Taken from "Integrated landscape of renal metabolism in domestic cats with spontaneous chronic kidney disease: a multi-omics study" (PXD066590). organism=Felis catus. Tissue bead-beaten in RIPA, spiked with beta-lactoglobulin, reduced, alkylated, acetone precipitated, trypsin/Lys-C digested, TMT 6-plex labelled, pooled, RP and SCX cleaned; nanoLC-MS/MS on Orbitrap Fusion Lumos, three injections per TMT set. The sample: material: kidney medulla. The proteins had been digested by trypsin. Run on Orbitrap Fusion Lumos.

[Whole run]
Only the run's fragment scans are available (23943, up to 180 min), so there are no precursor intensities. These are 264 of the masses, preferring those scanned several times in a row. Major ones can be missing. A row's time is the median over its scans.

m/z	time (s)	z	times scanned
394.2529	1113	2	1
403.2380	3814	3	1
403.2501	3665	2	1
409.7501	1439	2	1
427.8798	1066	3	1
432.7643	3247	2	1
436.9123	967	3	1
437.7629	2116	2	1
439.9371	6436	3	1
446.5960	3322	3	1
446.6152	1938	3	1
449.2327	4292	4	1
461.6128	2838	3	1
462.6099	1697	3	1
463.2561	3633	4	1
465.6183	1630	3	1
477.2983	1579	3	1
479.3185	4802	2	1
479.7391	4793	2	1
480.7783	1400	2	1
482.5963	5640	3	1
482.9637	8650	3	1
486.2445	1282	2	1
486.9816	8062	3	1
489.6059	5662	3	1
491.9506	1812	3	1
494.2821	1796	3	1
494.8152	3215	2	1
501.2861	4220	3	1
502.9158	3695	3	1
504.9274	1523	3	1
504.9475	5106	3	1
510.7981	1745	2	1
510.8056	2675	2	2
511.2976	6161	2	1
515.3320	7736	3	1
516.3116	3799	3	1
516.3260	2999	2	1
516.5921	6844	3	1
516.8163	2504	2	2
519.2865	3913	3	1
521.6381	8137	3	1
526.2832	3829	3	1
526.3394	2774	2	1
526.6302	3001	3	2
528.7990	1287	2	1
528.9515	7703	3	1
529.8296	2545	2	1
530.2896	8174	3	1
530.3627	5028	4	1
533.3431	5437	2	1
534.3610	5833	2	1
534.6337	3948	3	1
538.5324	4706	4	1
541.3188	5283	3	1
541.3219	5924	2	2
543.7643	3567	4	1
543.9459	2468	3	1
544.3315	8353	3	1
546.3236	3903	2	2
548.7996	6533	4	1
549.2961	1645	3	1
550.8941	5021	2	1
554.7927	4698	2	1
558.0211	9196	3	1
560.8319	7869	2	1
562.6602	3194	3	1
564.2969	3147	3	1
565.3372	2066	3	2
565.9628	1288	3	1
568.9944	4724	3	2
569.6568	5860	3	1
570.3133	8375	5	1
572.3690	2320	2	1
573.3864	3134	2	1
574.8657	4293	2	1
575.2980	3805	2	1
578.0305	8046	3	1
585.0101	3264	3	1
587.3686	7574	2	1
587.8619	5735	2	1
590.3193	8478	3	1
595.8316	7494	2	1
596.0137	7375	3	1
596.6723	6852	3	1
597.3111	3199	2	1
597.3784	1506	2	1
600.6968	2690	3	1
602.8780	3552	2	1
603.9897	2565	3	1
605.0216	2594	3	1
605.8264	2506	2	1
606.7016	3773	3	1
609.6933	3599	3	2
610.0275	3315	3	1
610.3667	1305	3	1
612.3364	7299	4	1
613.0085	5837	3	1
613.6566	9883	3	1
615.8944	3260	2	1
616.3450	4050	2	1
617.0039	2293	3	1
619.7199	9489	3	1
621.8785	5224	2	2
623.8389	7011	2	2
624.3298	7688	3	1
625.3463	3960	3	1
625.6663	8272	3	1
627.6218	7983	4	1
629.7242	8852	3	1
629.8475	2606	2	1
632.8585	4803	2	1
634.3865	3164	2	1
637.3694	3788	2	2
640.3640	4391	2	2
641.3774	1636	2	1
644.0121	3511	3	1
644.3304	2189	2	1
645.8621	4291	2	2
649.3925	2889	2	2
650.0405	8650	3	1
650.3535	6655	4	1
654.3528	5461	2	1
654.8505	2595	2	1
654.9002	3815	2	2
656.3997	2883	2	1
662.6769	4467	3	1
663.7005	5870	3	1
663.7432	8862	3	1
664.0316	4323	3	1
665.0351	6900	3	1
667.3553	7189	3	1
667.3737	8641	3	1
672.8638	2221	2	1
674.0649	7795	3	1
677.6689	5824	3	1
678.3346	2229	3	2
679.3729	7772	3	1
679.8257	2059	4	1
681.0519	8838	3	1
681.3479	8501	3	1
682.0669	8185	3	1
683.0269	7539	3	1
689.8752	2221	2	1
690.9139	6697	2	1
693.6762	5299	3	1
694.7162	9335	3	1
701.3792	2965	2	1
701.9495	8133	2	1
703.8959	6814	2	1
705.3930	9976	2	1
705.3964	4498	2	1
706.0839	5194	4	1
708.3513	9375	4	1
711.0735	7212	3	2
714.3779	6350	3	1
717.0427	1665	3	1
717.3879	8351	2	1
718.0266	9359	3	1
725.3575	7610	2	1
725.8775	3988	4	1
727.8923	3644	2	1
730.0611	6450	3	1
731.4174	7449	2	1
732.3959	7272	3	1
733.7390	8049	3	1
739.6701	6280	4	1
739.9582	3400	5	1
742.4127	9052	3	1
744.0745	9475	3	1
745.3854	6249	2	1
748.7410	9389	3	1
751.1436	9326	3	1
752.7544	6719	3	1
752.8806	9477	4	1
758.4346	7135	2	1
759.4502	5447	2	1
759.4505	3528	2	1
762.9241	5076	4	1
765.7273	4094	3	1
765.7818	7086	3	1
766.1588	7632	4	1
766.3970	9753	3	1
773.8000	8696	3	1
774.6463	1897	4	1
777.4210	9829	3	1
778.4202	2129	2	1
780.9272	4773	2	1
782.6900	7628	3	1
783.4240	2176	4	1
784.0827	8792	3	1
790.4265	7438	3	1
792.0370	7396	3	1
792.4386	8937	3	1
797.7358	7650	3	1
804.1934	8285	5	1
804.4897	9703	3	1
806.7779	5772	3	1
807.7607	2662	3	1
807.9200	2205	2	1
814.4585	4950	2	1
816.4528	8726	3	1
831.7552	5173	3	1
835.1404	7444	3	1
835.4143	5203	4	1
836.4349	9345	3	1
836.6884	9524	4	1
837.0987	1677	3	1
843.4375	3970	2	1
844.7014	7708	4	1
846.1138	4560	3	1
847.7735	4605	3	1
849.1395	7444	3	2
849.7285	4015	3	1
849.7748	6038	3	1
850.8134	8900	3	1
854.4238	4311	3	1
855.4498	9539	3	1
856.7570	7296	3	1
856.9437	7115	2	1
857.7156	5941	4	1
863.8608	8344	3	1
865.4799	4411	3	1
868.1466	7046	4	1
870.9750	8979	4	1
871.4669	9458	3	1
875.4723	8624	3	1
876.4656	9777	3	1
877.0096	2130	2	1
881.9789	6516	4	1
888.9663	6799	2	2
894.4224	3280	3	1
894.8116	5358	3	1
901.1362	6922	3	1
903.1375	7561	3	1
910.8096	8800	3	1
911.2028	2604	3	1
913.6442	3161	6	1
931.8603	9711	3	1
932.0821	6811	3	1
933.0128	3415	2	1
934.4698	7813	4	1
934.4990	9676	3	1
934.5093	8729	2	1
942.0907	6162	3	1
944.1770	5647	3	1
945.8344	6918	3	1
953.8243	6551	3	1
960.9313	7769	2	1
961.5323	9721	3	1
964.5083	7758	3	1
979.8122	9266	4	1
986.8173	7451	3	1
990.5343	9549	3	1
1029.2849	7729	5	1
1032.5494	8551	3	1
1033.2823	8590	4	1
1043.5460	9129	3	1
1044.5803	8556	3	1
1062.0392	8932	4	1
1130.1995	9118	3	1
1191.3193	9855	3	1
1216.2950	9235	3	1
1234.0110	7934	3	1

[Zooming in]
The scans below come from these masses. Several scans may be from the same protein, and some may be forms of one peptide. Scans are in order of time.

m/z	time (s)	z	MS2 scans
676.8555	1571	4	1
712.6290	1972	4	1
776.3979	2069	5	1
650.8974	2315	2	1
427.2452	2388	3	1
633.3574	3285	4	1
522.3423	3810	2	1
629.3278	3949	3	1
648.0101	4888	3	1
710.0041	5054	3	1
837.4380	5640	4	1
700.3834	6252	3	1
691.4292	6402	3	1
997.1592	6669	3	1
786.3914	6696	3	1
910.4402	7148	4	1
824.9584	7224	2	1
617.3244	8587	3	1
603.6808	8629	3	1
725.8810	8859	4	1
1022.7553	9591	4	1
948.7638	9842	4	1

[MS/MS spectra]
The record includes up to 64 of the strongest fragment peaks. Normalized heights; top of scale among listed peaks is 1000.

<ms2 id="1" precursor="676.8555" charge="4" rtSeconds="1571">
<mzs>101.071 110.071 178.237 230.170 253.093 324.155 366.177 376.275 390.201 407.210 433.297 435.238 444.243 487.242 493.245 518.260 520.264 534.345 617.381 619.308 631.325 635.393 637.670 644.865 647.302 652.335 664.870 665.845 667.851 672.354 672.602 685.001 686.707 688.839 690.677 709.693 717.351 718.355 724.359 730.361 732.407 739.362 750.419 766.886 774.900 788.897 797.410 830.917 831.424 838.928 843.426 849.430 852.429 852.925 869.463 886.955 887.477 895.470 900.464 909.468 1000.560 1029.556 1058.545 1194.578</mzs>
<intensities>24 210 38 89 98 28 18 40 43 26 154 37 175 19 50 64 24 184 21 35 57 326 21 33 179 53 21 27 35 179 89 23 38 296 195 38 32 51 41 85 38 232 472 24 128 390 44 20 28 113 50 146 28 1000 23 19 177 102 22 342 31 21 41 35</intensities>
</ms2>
Leading candidate: (+229.16)-C(+57.02)QEPC(+57.02)K(+229.16)DTVQIHDTTGK(+229.16)
Est. probability: 99%
Fragment assignments:
101.071 → Imm-Q
110.071 → Imm-H
230.170 → intact tag
253.093 → int HD
366.177 → int IHD
376.275 → y1
390.201 → b1
433.297 → y2
435.238 → y6-H2O²⁺
444.243 → y6²⁺
518.260 → b2
534.345 → y3
617.381 → y4-H2O
619.308 → a3
631.325 → b6²⁺
635.393 → y4
647.302 → b3
652.335 → b12³⁺
664.870 → y10²⁺
672.354 → prec-H2O⁴⁺
672.602 → prec-NH3⁴⁺
686.707 → y14³⁺
688.839 → b7²⁺
690.677 → b13³⁺
724.359 → b14³⁺
730.361 → b8-H2O²⁺
732.407 → y5-H2O
739.362 → b8²⁺
750.419 → y5
788.897 → b9²⁺
831.424 → int PC(+57.02)K(+229.16)DT
852.925 → b10²⁺
869.463 → y6-H2O
887.477 → y6
900.464 → b11-H2O²⁺
909.468 → b11²⁺
1000.560 → y7
1029.556 → y14²⁺

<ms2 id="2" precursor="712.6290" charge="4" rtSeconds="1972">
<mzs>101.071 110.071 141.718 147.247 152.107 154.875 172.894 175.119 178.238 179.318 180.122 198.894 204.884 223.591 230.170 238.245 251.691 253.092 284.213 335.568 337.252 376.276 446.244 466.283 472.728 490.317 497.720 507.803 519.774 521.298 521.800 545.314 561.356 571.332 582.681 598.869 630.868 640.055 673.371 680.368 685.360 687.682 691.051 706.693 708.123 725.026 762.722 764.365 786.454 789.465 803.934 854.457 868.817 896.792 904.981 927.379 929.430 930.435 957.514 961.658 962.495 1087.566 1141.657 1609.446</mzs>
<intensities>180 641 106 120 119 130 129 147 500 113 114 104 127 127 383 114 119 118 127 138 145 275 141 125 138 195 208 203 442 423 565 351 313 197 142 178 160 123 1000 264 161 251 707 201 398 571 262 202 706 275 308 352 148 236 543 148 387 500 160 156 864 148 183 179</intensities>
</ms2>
Leading candidate: (+229.16)-DTVQIHDTTGK(+229.16)DC(+57.02)QDIANK(+229.16) as its M+1 isotope
Est. probability: 99%
Fragment assignments:
101.071 → Imm-Q
110.071 → Imm-H
230.170 → intact tag
253.092 → int HD
376.276 → y1
446.244 → b2
490.317 → y2
519.774 → b7²⁺
545.314 → b3
561.356 → y3
673.371 → b4
687.682 → y14³⁺
708.123 → prec-NH3⁴⁺
725.026 → b15³⁺
762.722 → b16³⁺
786.454 → b5
789.465 → y5
803.934 → y10²⁺
854.457 → y11²⁺
904.981 → y12²⁺
962.495 → y13²⁺
1087.566 → y15²⁺

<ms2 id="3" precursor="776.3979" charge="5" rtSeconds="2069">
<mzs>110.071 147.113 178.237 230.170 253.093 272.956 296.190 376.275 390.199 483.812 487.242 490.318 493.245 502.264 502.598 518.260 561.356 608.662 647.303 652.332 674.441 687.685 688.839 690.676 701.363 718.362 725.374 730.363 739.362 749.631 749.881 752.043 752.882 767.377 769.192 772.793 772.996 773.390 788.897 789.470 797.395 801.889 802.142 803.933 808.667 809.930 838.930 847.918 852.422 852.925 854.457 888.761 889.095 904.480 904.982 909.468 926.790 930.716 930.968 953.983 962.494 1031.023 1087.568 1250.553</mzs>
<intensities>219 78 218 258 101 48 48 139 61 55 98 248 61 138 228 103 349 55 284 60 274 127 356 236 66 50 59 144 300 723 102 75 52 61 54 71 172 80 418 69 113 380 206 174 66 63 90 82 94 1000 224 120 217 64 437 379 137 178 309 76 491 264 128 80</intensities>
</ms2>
Against scan 1, this peptide measures about 1173.56 Da heavier. The peaks in common include scan 1's b7²⁺, b8²⁺, b9²⁺, b10²⁺, b11²⁺, b12³⁺, b13³⁺ and y1. Moved by the same mass, divided by the ion's charge: that scan's y6²⁺ to 1031.023 (y14²⁺ here).
Leading candidate: (+229.16)-C(+57.02)QEPC(+57.02)K(+229.16)DTVQIHDTTGK(+229.16)DC(+57.02)QDIANK(+229.16)
Est. probability: 99%
Fragment assignments:
110.071 → Imm-H
230.170 → intact tag
253.093 → int HD
376.275 → y1
390.199 → b1
490.318 → y2
518.260 → b2
561.356 → y3
647.303 → b3
652.332 → b12³⁺
674.441 → y4
687.685 → y14³⁺
688.839 → b7²⁺
690.676 → b13³⁺
725.374 → y15³⁺
730.363 → b8-H2O²⁺
739.362 → b8²⁺
772.793 → prec-H2O⁵⁺
772.996 → prec-NH3⁵⁺
788.897 → b9²⁺
789.470 → y5
803.933 → y10²⁺
852.925 → b10²⁺
854.457 → y11²⁺
904.982 → y12²⁺
909.468 → b11²⁺
953.983 → y13-NH3²⁺
962.494 → y13²⁺
1031.023 → y14²⁺
1087.568 → y15²⁺

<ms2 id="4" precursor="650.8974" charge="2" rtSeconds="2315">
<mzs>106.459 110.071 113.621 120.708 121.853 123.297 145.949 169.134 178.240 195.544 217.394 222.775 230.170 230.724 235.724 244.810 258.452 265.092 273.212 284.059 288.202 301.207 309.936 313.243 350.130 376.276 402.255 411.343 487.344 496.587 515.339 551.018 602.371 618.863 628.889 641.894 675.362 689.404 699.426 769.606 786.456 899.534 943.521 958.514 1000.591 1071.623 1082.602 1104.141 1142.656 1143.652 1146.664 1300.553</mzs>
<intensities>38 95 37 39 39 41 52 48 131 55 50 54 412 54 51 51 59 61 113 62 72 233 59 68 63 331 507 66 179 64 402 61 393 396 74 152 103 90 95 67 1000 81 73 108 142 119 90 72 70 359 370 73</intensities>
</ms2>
Leading candidate: (+229.16)-ATLPSPEK(+229.16)
Est. probability: 99%
Fragment assignments:
230.170 → intact tag
273.212 → a1
301.207 → b1
376.276 → y1
402.255 → b2
487.344 → a3
515.339 → b3
602.371 → y3
641.894 → prec-H2O²⁺
689.404 → y4
699.426 → b5
786.456 → y5
899.534 → y6
1000.591 → y7

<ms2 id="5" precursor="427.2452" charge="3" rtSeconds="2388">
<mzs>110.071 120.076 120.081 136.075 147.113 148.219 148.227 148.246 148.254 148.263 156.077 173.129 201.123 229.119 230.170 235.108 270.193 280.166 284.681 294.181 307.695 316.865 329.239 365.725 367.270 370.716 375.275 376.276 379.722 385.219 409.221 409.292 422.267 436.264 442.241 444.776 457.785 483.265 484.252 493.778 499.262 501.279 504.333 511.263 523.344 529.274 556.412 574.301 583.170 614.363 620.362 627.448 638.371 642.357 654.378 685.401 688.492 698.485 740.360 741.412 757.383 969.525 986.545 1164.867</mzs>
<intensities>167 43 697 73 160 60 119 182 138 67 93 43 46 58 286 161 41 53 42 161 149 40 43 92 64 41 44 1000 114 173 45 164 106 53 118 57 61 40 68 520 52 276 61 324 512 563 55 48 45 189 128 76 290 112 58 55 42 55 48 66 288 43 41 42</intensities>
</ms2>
Leading candidate: RLDGSLDFK(+229.16)
Est. probability: 99%
Fragment assignments:
120.081 → Imm-F
173.129 → int SL-CO
201.123 → int SL
229.119 → int LD
230.170 → intact tag
270.193 → b2
376.276 → y1
385.219 → b3
442.241 → b4
501.279 → a5
511.263 → b5-H2O
523.344 → y2
529.274 → b5
614.363 → a6
620.362 → y3-H2O
638.371 → y3
642.357 → b6
740.360 → b7-NH3
757.383 → b7

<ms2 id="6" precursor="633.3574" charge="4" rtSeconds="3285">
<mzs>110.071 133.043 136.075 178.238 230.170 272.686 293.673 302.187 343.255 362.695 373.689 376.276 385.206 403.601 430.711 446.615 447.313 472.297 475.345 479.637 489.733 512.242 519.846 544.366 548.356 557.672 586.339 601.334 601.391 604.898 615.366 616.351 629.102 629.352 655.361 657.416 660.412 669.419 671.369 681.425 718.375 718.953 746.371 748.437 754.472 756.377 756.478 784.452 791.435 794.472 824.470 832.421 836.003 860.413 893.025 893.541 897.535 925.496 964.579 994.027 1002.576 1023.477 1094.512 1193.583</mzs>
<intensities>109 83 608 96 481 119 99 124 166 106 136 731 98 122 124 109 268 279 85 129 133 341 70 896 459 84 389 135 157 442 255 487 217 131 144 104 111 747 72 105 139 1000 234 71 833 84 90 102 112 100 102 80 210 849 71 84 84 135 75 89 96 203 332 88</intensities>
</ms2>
Leading candidate: (+229.16)-LENC(+57.02)NYAVELGK(+229.16)HPAK(+229.16)
Est. probability: 99%
Fragment assignments:
110.071 → Imm-H
133.043 → Imm-C(cam)
136.075 → Imm-Y
230.170 → intact tag
272.686 → y3²⁺
343.255 → b1
376.276 → y1
403.601 → y7³⁺
446.615 → y8³⁺
447.313 → y2
472.297 → b2
479.637 → y9³⁺
519.846 → y5²⁺
544.366 → y3
548.356 → y6²⁺
557.672 → y11³⁺
586.339 → b3
604.898 → y7²⁺
629.102 → prec-NH3⁴⁺
629.352 → prec-NH3⁴⁺+i
657.416 → int ELGK(+229.16)
660.412 → y8-H2O²⁺
669.419 → y8²⁺
681.425 → y4
718.375 → a4
718.953 → y9²⁺
746.371 → b4
754.472 → y10²⁺
832.421 → a5
836.003 → y11²⁺
860.413 → b5
893.025 → y12²⁺
925.496 → b12²⁺
994.027 → b13²⁺
1023.477 → b6
1094.512 → b7
1193.583 → b8

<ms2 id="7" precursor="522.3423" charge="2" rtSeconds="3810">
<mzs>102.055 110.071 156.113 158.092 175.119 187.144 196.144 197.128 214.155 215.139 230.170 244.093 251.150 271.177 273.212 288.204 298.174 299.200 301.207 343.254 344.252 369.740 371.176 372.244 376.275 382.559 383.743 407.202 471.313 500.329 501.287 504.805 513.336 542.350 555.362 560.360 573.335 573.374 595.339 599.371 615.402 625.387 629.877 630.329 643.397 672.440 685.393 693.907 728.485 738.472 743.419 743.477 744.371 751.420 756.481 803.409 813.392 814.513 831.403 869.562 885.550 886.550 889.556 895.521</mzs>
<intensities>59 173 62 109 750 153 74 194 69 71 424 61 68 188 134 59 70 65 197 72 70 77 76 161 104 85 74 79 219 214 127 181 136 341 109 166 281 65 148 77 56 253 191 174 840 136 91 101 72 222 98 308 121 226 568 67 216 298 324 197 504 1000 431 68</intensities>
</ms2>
Leading candidate: (+229.16)-AAVATLLR
Est. probability: 99%
Fragment assignments:
158.092 → y1-NH3
175.119 → y1
187.144 → int TL-CO
197.128 → int TL-H2O
215.139 → int TL
230.170 → intact tag
271.177 → y2-NH3
273.212 → a1
288.204 → y2
301.207 → b1
344.252 → a2
372.244 → b2
471.313 → b3
513.336 → prec-H2O²⁺
542.350 → b4
555.362 → y5-H2O
573.374 → y5
615.402 → a5
625.387 → b5-H2O
643.397 → b5
672.440 → y6
728.485 → a6
738.472 → b6-H2O
743.477 → y7
756.481 → b6
869.562 → b7

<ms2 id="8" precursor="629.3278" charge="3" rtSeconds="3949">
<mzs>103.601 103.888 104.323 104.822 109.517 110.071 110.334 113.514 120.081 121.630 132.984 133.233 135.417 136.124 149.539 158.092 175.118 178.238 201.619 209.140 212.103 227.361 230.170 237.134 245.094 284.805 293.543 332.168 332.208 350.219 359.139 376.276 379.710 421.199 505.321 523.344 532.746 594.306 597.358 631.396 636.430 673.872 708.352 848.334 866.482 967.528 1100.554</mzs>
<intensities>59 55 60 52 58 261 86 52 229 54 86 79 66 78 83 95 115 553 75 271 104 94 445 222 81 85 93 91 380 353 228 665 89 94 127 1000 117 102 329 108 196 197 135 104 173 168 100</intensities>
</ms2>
Leading candidate: HVIPM(+15.99)NPNTDDLFK(+229.16)
Est. probability: 95%
Fragment assignments:
110.071 → Imm-H
120.081 → Imm-F
209.140 → a2
212.103 → int NP
230.170 → intact tag
237.134 → b2
245.094 → int PM(+15.99)
332.208 → b3-H2O
350.219 → b3
359.139 → int PM(+15.99)N
376.276 → y1
523.344 → y2
594.306 → b5
636.430 → y3
708.352 → b6
866.482 → y5
967.528 → y6

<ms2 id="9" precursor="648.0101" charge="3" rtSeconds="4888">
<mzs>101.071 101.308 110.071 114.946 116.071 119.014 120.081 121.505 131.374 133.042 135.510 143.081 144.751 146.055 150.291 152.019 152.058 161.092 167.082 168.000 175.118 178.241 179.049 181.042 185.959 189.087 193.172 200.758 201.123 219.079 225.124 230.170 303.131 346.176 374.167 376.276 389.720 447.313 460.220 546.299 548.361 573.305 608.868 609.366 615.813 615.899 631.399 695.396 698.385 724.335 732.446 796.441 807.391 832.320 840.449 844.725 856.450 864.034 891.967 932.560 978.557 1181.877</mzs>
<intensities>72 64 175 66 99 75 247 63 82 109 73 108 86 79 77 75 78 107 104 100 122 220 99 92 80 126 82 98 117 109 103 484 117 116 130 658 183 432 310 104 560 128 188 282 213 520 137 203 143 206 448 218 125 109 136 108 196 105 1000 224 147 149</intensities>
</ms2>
Leading candidate: STGGAPTFNITVTM(+15.99)TAK(+229.16)
Est. probability: 99%
Fragment assignments:
120.081 → Imm-F
161.092 → a2
189.087 → b2
230.170 → intact tag
303.131 → b4
346.176 → int PTF
374.167 → b5
376.276 → y1
389.720 → y5-H2O²⁺
447.313 → y2
460.220 → int PTFN
548.361 → y3
573.305 → int PTFNI
631.399 → y4-CH4SO
695.396 → y4
732.446 → y5-CH4SO
796.441 → y5
840.449 → y14-NH3²⁺
932.560 → y7-CH4SO
978.557 → y7-H2O

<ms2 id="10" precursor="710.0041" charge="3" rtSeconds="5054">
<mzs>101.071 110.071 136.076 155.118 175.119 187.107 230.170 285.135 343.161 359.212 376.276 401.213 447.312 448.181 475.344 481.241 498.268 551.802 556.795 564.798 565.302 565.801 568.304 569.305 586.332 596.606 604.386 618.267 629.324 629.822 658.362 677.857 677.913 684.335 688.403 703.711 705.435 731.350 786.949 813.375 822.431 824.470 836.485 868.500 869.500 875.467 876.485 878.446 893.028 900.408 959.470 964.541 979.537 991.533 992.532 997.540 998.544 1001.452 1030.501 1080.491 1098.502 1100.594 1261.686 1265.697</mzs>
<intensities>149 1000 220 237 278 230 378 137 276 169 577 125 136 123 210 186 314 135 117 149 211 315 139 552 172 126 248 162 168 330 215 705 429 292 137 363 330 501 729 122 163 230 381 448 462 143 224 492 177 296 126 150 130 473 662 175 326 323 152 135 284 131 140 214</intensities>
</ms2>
Leading candidate: FHDFALIDAPTSEDAPPER
Est. probability: 99%
Fragment assignments:
110.071 → Imm-H
175.119 → y1
285.135 → b2
401.213 → y3
481.241 → y4-NH3
498.268 → y4
569.305 → y5
618.267 → b5
684.335 → y6
731.350 → b6
813.375 → y7
900.408 → y8
959.470 → b8
1001.452 → y9
1030.501 → b9
1080.491 → y10-H2O
1098.502 → y10

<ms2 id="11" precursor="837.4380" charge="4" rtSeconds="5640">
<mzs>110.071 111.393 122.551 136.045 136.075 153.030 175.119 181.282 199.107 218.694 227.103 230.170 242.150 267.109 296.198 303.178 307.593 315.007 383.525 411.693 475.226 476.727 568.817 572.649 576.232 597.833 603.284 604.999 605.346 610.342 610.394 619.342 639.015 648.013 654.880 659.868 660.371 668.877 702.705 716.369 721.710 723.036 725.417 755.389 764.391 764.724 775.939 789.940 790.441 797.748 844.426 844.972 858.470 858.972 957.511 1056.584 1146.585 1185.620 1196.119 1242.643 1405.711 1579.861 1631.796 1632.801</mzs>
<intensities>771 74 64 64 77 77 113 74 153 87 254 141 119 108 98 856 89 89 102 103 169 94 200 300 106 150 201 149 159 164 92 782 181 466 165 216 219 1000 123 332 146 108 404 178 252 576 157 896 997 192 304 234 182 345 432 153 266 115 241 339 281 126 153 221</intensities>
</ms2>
Leading candidate: (+229.16)-K(+229.16)FAC(+57.02)NGTVIEHPEYGEVIQLQGDQR
Est. probability: 99%
Fragment assignments:
110.071 → Imm-H
136.075 → Imm-Y
175.119 → y1
199.107 → int PE-CO
227.103 → int PE
230.170 → intact tag
242.150 → int IQ
267.109 → int EH
303.178 → y2
475.226 → y4
568.817 → b6²⁺
572.649 → b11³⁺
576.232 → int PEYGE
603.284 → y5
604.999 → b12³⁺
610.342 → b7-H2O²⁺
619.342 → b7²⁺
648.013 → b13³⁺
659.868 → b8-H2O²⁺
660.371 → b8-H2O²⁺+i
668.877 → b8²⁺
716.369 → y6
725.417 → b9²⁺
764.391 → b16³⁺
764.724 → b16³⁺+i
789.940 → b10²⁺
790.441 → b10²⁺+i
844.426 → y7
858.470 → b11²⁺
858.972 → b11²⁺+i
957.511 → y8
1056.584 → y9
1185.620 → y10
1242.643 → y11
1405.711 → y12
1631.796 → y14
1632.801 → y14+i

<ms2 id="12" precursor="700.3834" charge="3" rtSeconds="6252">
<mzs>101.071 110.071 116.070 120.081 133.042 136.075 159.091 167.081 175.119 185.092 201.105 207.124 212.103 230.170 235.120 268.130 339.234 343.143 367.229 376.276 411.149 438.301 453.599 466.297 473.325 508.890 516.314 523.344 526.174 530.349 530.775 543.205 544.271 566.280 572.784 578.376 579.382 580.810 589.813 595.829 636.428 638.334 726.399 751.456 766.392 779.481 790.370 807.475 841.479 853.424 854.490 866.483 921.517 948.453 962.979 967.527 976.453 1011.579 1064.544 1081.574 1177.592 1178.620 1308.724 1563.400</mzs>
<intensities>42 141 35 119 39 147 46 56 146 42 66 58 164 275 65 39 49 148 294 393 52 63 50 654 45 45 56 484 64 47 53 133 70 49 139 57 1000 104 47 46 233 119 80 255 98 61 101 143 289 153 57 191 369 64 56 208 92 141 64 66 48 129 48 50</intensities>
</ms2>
Relative to scan 8, this peptide measures about 213.17 Da heavier. The peaks in common include that scan's y1, y2, y3, y5 and y6. Shifted by that mass: scan 8's b5 to 807.475, b6 to 921.517.
Leading candidate: (+229.16)-HVIPMNPNTDDLFK(+229.16)
Est. probability: 99%
Fragment assignments:
110.071 → Imm-H
120.081 → Imm-F
212.103 → int NP
230.170 → intact tag
339.234 → a1
343.143 → int PMN
367.229 → b1
376.276 → y1
438.301 → a2
466.297 → b2
523.344 → y2
543.205 → int PNTDD
579.382 → b3
580.810 → y8-H2O²⁺
589.813 → y8²⁺
636.428 → y3
751.456 → y4
779.481 → a5
807.475 → b5
853.424 → b13-H2O²⁺
866.483 → y5
921.517 → b6
967.527 → y6
1064.544 → y7-NH3
1081.574 → y7
1178.620 → y8

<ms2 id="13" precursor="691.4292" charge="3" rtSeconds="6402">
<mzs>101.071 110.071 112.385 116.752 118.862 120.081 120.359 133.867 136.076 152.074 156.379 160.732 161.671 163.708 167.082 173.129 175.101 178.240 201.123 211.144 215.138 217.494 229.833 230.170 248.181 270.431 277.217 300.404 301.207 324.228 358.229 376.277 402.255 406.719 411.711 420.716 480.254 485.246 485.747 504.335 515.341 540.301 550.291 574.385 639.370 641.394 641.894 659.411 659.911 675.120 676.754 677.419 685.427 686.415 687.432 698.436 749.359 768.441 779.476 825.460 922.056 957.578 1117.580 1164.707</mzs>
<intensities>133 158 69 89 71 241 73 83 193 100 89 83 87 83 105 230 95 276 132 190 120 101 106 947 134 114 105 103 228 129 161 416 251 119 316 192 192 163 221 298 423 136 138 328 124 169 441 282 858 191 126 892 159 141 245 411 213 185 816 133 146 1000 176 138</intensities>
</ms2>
Relative to scan 4, this peptide measures about 771.49 Da heavier. Shared peaks include that scan's b1, b2, b3 and y1.
Leading candidate: (+229.16)-ATLPSPEK(+229.16)LPGFK(+229.16)
Est. probability: 99%
Fragment assignments:
120.081 → Imm-F
230.170 → intact tag
301.207 → b1
376.277 → y1
402.255 → b2
515.341 → b3
574.385 → y6²⁺
641.894 → b8²⁺
659.411 → y4-H2O
677.419 → y4
685.427 → prec-H2O³⁺
687.432 → y8²⁺
698.436 → b9²⁺
768.441 → int PSPEK(+229.16)
779.476 → y10²⁺

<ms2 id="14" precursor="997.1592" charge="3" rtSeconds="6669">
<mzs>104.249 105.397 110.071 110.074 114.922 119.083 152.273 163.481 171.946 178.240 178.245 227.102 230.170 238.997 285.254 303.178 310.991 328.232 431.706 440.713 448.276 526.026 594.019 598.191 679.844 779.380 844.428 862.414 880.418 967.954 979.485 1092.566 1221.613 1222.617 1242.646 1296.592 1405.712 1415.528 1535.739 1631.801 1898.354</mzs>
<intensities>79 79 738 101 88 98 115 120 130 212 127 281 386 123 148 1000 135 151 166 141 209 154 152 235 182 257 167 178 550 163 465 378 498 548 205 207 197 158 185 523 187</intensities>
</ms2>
Compared with scan 11, the neutral mass is about 357.27 Da lighter. Recurring here: scan 11's y2, y7, y11, y12 and y14. Shifted by that mass, divided by the ion's charge: scan 11's b11²⁺ to 679.844 (b10²⁺ here).
Leading candidate: (+229.16)-FAC(+57.02)NGTVIEHPEYGEVIQLQGDQR
Est. probability: 90%
Fragment assignments:
110.071 → Imm-H
227.102 → int PE
230.170 → intact tag
303.178 → y2
448.276 → b2
679.844 → b10²⁺
844.428 → y7
862.414 → b6-H2O
880.418 → b6
979.485 → b7
1092.566 → b8
1221.613 → b9
1222.617 → b9+i
1242.646 → y11
1405.712 → y12
1631.801 → y14

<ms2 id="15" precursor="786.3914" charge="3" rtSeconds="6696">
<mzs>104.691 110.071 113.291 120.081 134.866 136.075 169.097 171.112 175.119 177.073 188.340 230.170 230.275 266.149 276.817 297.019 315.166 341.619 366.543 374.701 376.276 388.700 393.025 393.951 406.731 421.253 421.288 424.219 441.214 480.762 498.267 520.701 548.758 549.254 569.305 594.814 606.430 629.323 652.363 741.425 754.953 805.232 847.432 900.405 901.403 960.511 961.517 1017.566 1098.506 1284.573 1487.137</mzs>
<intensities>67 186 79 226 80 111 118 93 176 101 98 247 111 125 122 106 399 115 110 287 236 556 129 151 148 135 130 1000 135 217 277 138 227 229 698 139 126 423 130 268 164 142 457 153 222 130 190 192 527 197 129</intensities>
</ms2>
Against scan 10, this peptide measures about 229.16 Da heavier. Shared peaks include scan 10's y1, y4, y5, y8 and y10. Moved by the same mass: that scan's b5 to 847.432, b6 to 960.511.
Leading candidate: (+229.16)-FHDFALIDAPTSEDAPPER
Est. probability: 99%
Fragment assignments:
110.071 → Imm-H
120.081 → Imm-F
169.097 → int AP
175.119 → y1
230.170 → intact tag
266.149 → int APP
315.166 → b3²⁺
388.700 → b4²⁺
424.219 → b5²⁺
480.762 → b6²⁺
498.267 → y4
569.305 → y5
594.814 → b8²⁺
629.323 → b3
847.432 → b5
900.405 → y8
960.511 → b6
1098.506 → y10
1284.573 → y12

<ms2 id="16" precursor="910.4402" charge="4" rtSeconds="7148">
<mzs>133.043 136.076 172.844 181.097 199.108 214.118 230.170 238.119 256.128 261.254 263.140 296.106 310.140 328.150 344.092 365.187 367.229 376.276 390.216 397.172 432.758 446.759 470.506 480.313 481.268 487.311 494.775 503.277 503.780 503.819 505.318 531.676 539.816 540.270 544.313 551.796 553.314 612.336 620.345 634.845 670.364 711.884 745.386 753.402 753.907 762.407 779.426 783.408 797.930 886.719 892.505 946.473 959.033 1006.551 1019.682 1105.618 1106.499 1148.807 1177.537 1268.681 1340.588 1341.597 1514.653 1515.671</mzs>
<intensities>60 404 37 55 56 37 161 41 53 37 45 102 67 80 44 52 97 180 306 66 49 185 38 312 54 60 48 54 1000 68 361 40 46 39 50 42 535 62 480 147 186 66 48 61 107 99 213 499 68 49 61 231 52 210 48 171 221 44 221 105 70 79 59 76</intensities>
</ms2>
Leading candidate: (+229.16)-HLPSDINVYATTAANPTESSYAC(+57.02)YYDEK(+229.16)
Est. probability: 99%
Fragment assignments:
133.043 → Imm-C(cam)
136.076 → Imm-Y
181.097 → int PT-H2O
199.108 → int PT
214.118 → int NV
230.170 → intact tag
263.140 → int VY
310.140 → int PTE-H2O
328.150 → int PTE
367.229 → b1
376.276 → y1
390.216 → b5²⁺
446.759 → b6²⁺
480.313 → b2
487.311 → y2-H2O
494.775 → b7-H2O²⁺
503.780 → b7²⁺
505.318 → y2
544.313 → b8-H2O²⁺
553.314 → b8²⁺
620.345 → y3
634.845 → b9²⁺
670.364 → b10²⁺
711.884 → b11-H2O²⁺
762.407 → b12-H2O²⁺
779.426 → b5
783.408 → y4
797.930 → b13-H2O²⁺
892.505 → b6
946.473 → y5
1006.551 → b7
1105.618 → b8
1106.499 → y6
1177.537 → y7
1268.681 → b9
1514.653 → y10

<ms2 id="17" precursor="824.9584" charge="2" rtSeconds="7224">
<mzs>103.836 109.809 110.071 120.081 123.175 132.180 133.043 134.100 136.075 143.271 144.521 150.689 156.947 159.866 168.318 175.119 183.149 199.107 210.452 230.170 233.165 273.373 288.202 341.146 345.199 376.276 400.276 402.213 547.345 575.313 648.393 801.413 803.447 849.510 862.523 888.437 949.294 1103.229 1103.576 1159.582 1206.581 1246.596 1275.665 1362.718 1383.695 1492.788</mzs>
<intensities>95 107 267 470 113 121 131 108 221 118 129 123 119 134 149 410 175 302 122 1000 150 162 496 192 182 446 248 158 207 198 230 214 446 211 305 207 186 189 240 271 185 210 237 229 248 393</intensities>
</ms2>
Leading candidate: (+229.16)-GLFTISPETGEIR
Est. probability: 99%
Fragment assignments:
120.081 → Imm-F
175.119 → y1
230.170 → intact tag
288.202 → y2
400.276 → b2
547.345 → b3
575.313 → y5
648.393 → b4
801.413 → y7
888.437 → y8
1362.718 → y12

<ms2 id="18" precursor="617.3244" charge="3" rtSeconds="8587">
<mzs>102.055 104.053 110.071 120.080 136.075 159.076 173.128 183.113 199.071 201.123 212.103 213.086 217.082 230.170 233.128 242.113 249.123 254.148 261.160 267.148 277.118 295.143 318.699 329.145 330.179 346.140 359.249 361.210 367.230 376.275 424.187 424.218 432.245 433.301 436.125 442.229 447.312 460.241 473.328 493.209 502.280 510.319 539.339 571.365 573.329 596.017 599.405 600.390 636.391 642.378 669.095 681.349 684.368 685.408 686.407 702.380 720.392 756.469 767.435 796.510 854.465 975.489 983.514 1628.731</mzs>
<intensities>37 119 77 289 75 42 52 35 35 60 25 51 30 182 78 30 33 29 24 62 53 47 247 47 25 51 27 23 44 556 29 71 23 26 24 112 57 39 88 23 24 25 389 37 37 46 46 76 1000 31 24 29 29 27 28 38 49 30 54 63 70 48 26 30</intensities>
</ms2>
Leading candidate: ISATSIFFESMPYK(+229.16)
Est. probability: 99%
Fragment assignments:
102.055 → Imm-E
104.053 → Imm-M
120.080 → Imm-F
136.075 → Imm-Y
159.076 → int SA
173.128 → a2
183.113 → b2-H2O
199.071 → int ES-H2O
201.123 → b2
217.082 → int ES
230.170 → intact tag
249.123 → int FE-CO
254.148 → b3-H2O
261.160 → int IF
267.148 → int FF-CO
277.118 → int FE
295.143 → int FF
318.699 → y3²⁺
359.249 → y1-NH3
376.275 → y1
424.187 → int FFE
432.245 → a5
442.229 → b5-H2O
460.241 → b5
539.339 → y2
573.329 → b6
636.391 → y3
702.380 → b7-H2O
720.392 → b7
767.435 → y4
854.465 → y5
983.514 → y6

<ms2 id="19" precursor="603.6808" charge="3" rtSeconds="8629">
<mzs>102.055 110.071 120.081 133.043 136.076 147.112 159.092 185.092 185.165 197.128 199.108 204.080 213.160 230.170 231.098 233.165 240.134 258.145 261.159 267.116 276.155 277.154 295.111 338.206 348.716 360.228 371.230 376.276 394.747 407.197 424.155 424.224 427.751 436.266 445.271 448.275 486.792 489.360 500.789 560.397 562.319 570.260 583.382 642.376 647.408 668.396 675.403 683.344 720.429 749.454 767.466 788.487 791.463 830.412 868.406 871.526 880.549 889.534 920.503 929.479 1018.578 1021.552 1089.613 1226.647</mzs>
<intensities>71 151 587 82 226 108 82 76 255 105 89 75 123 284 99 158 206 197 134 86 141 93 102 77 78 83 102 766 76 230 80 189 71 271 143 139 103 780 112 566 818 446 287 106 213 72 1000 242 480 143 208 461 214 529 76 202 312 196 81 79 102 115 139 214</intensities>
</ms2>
Leading candidate: (+229.16)-FANILTEAC(+57.02)ALK(+229.16)
Est. probability: 99%
Fragment assignments:
102.055 → Imm-E
120.081 → Imm-F
133.043 → Imm-C(cam)
230.170 → intact tag
231.098 → int TE
376.276 → y1
448.275 → b2
489.360 → y2
560.397 → y3
562.319 → b3
647.408 → a4
675.403 → b4
720.429 → y4
788.487 → b5
791.463 → y5
871.526 → b6-H2O
889.534 → b6
920.503 → y6
1018.578 → b7
1021.552 → y7
1089.613 → b8

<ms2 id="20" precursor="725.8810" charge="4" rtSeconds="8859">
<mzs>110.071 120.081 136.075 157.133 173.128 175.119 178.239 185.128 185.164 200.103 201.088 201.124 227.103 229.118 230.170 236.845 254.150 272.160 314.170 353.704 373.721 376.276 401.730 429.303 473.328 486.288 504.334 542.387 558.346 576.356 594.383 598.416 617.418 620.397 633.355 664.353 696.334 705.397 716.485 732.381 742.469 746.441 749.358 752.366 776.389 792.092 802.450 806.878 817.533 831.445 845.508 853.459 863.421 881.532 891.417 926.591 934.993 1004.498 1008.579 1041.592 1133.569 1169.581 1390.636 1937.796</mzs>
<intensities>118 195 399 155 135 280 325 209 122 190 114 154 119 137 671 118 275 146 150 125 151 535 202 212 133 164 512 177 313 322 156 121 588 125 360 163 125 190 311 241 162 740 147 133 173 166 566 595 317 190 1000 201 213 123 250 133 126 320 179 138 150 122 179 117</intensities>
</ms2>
Leading candidate: (+229.16)-QQFLVYC(+57.02)EIDGSGNGWTVLQK(+229.16)
Est. probability: 99%
Fragment assignments:
120.081 → Imm-F
136.075 → Imm-Y
230.170 → intact tag
376.276 → y1
486.288 → b2
504.334 → y2
617.418 → y3
633.355 → b3
716.485 → y4
746.441 → b4
817.533 → y5
845.508 → b5
1008.579 → b6

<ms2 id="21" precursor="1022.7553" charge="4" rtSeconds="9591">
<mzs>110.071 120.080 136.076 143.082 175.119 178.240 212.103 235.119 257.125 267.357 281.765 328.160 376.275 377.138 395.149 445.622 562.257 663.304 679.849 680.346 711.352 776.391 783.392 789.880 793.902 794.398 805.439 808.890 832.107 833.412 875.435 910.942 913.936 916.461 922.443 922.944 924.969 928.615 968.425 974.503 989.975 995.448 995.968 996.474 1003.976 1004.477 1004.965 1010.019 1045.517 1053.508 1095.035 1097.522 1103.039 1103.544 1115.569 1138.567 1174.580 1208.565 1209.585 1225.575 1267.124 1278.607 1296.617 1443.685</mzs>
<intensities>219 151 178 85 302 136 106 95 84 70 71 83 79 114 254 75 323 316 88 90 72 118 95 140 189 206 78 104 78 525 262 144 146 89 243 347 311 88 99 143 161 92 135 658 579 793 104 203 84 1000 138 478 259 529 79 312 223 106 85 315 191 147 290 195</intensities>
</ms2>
Leading candidate: C(+57.02)PHPLTFDVSNPLHLDYVVAAANLFAQTYGLTGSQDR
Est. probability: 99%
Fragment assignments:
110.071 → Imm-H
120.080 → Imm-F
136.076 → Imm-Y
143.082 → int AA
175.119 → y1
212.103 → int NP
235.119 → int PH
257.125 → int AAN
328.160 → int AAAN
377.138 → b3-H2O
395.149 → b3
562.257 → y5
663.304 → y6
776.391 → y7
833.412 → y8
913.936 → b16-NH3²⁺
922.443 → b16²⁺
922.944 → b16²⁺+i
968.425 → b8
996.474 → y9
1003.976 → b17²⁺
1004.477 → b17²⁺+i
1053.508 → b18²⁺
1097.522 → y10
1103.039 → b19²⁺
1103.544 → b19²⁺+i
1138.567 → b20²⁺
1225.575 → y11
1278.607 → y12-H2O
1296.617 → y12
1443.685 → y13

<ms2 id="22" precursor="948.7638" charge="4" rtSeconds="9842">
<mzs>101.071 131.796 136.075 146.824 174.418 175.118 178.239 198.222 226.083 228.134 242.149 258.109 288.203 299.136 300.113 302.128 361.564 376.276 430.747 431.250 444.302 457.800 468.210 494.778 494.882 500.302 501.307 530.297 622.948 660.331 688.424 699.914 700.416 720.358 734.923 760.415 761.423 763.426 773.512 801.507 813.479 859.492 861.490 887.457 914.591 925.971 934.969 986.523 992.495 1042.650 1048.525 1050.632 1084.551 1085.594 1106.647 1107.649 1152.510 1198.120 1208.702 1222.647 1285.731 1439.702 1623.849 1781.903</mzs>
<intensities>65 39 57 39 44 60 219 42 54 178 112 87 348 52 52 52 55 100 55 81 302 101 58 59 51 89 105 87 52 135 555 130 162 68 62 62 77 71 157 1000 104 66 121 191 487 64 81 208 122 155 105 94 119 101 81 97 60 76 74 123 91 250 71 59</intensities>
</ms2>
Leading candidate: (+229.16)-LTPFIIQENLNLALNSASAIGC(+57.02)HVVNIGAEDLR
Est. probability: 99%
Fragment assignments:
101.071 → Imm-Q
175.118 → y1
228.134 → int NL
242.149 → int IQ
258.109 → int QE
288.203 → y2
444.302 → b2
660.331 → y6
688.424 → b4
720.358 → y13²⁺
773.512 → a5
801.507 → b5
887.457 → y8
914.591 → b6
925.971 → y18-H2O²⁺
934.969 → y18²⁺
986.523 → y9
1042.650 → b7
1048.525 → y20²⁺
1085.594 → y10
1222.647 → y11
1285.731 → b9
1439.702 → y13
1781.903 → y17

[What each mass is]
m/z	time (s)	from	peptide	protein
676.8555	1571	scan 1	(+229.16)-C(+57.02)QEPC(+57.02)K(+229.16)DTVQIHDTTGK(+229.16)	FGG
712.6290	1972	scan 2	(+229.16)-DTVQIHDTTGK(+229.16)DC(+57.02)QDIANK(+229.16) as its M+1 isotope	FGG
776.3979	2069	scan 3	(+229.16)-C(+57.02)QEPC(+57.02)K(+229.16)DTVQIHDTTGK(+229.16)DC(+57.02)QDIANK(+229.16)	FGG
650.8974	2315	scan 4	(+229.16)-ATLPSPEK(+229.16)	UBA1
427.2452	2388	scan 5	RLDGSLDFK(+229.16)	FGG
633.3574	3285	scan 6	(+229.16)-LENC(+57.02)NYAVELGK(+229.16)HPAK(+229.16)	PLS3
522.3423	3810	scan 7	(+229.16)-AAVATLLR	UBA1
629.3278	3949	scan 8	HVIPM(+15.99)NPNTDDLFK(+229.16)	PLS3
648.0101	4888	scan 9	STGGAPTFNITVTM(+15.99)TAK(+229.16)	PFN1
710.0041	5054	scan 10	FHDFALIDAPTSEDAPPER	BSND
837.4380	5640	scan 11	(+229.16)-K(+229.16)FAC(+57.02)NGTVIEHPEYGEVIQLQGDQR	EIF1
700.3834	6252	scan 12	(+229.16)-HVIPMNPNTDDLFK(+229.16)	PLS3
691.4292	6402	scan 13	(+229.16)-ATLPSPEK(+229.16)LPGFK(+229.16)	UBA1
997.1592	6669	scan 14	(+229.16)-FAC(+57.02)NGTVIEHPEYGEVIQLQGDQR	EIF1
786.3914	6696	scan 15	(+229.16)-FHDFALIDAPTSEDAPPER	BSND
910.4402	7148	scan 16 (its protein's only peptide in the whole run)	(+229.16)-HLPSDINVYATTAANPTESSYAC(+57.02)YYDEK(+229.16)	LGMN (rests on one peptide)
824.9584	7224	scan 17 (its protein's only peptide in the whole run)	(+229.16)-GLFTISPETGEIR	PCDH1 (rests on one peptide)
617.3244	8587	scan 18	ISATSIFFESMPYK(+229.16)	SHMT2
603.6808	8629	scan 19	(+229.16)-FANILTEAC(+57.02)ALK(+229.16)	ACSM3
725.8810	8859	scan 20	(+229.16)-QQFLVYC(+57.02)EIDGSGNGWTVLQK(+229.16)	FGG
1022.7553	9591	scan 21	C(+57.02)PHPLTFDVSNPLHLDYVVAAANLFAQTYGLTGSQDR	UBA1
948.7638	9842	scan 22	(+229.16)-LTPFIIQENLNLALNSASAIGC(+57.02)HVVNIGAEDLR	PLS3

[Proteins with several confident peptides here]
- Scans 1, 2, 3, 5 and 20: 5 peptides of Fibrinogen C-terminal domain-containing protein (FGG, A0ABI7Z2I8). These scans cover residues 146-170 and 187-216 of its 422 residues.
- Scans 4, 7, 13 and 21: 4 peptides of Ubiquitin-like modifier-activating enzyme 1 (UBA1, A0ABI7WAR7). These scans cover residues 762-806 and 845-857 of its 1072 residues.
- Scans 6, 8, 12 and 22: 3 peptides of Plastin-3 (PLS3, A0ABI7VY50). These scans cover residues 145-158, 188-220 and 469-484 of its 639 residues.
- Scans 11 and 14: 2 peptides of SUI1 domain-containing protein (EIF1, A0ABI7Z467). These scans cover residues 66-90 of its 113 residues.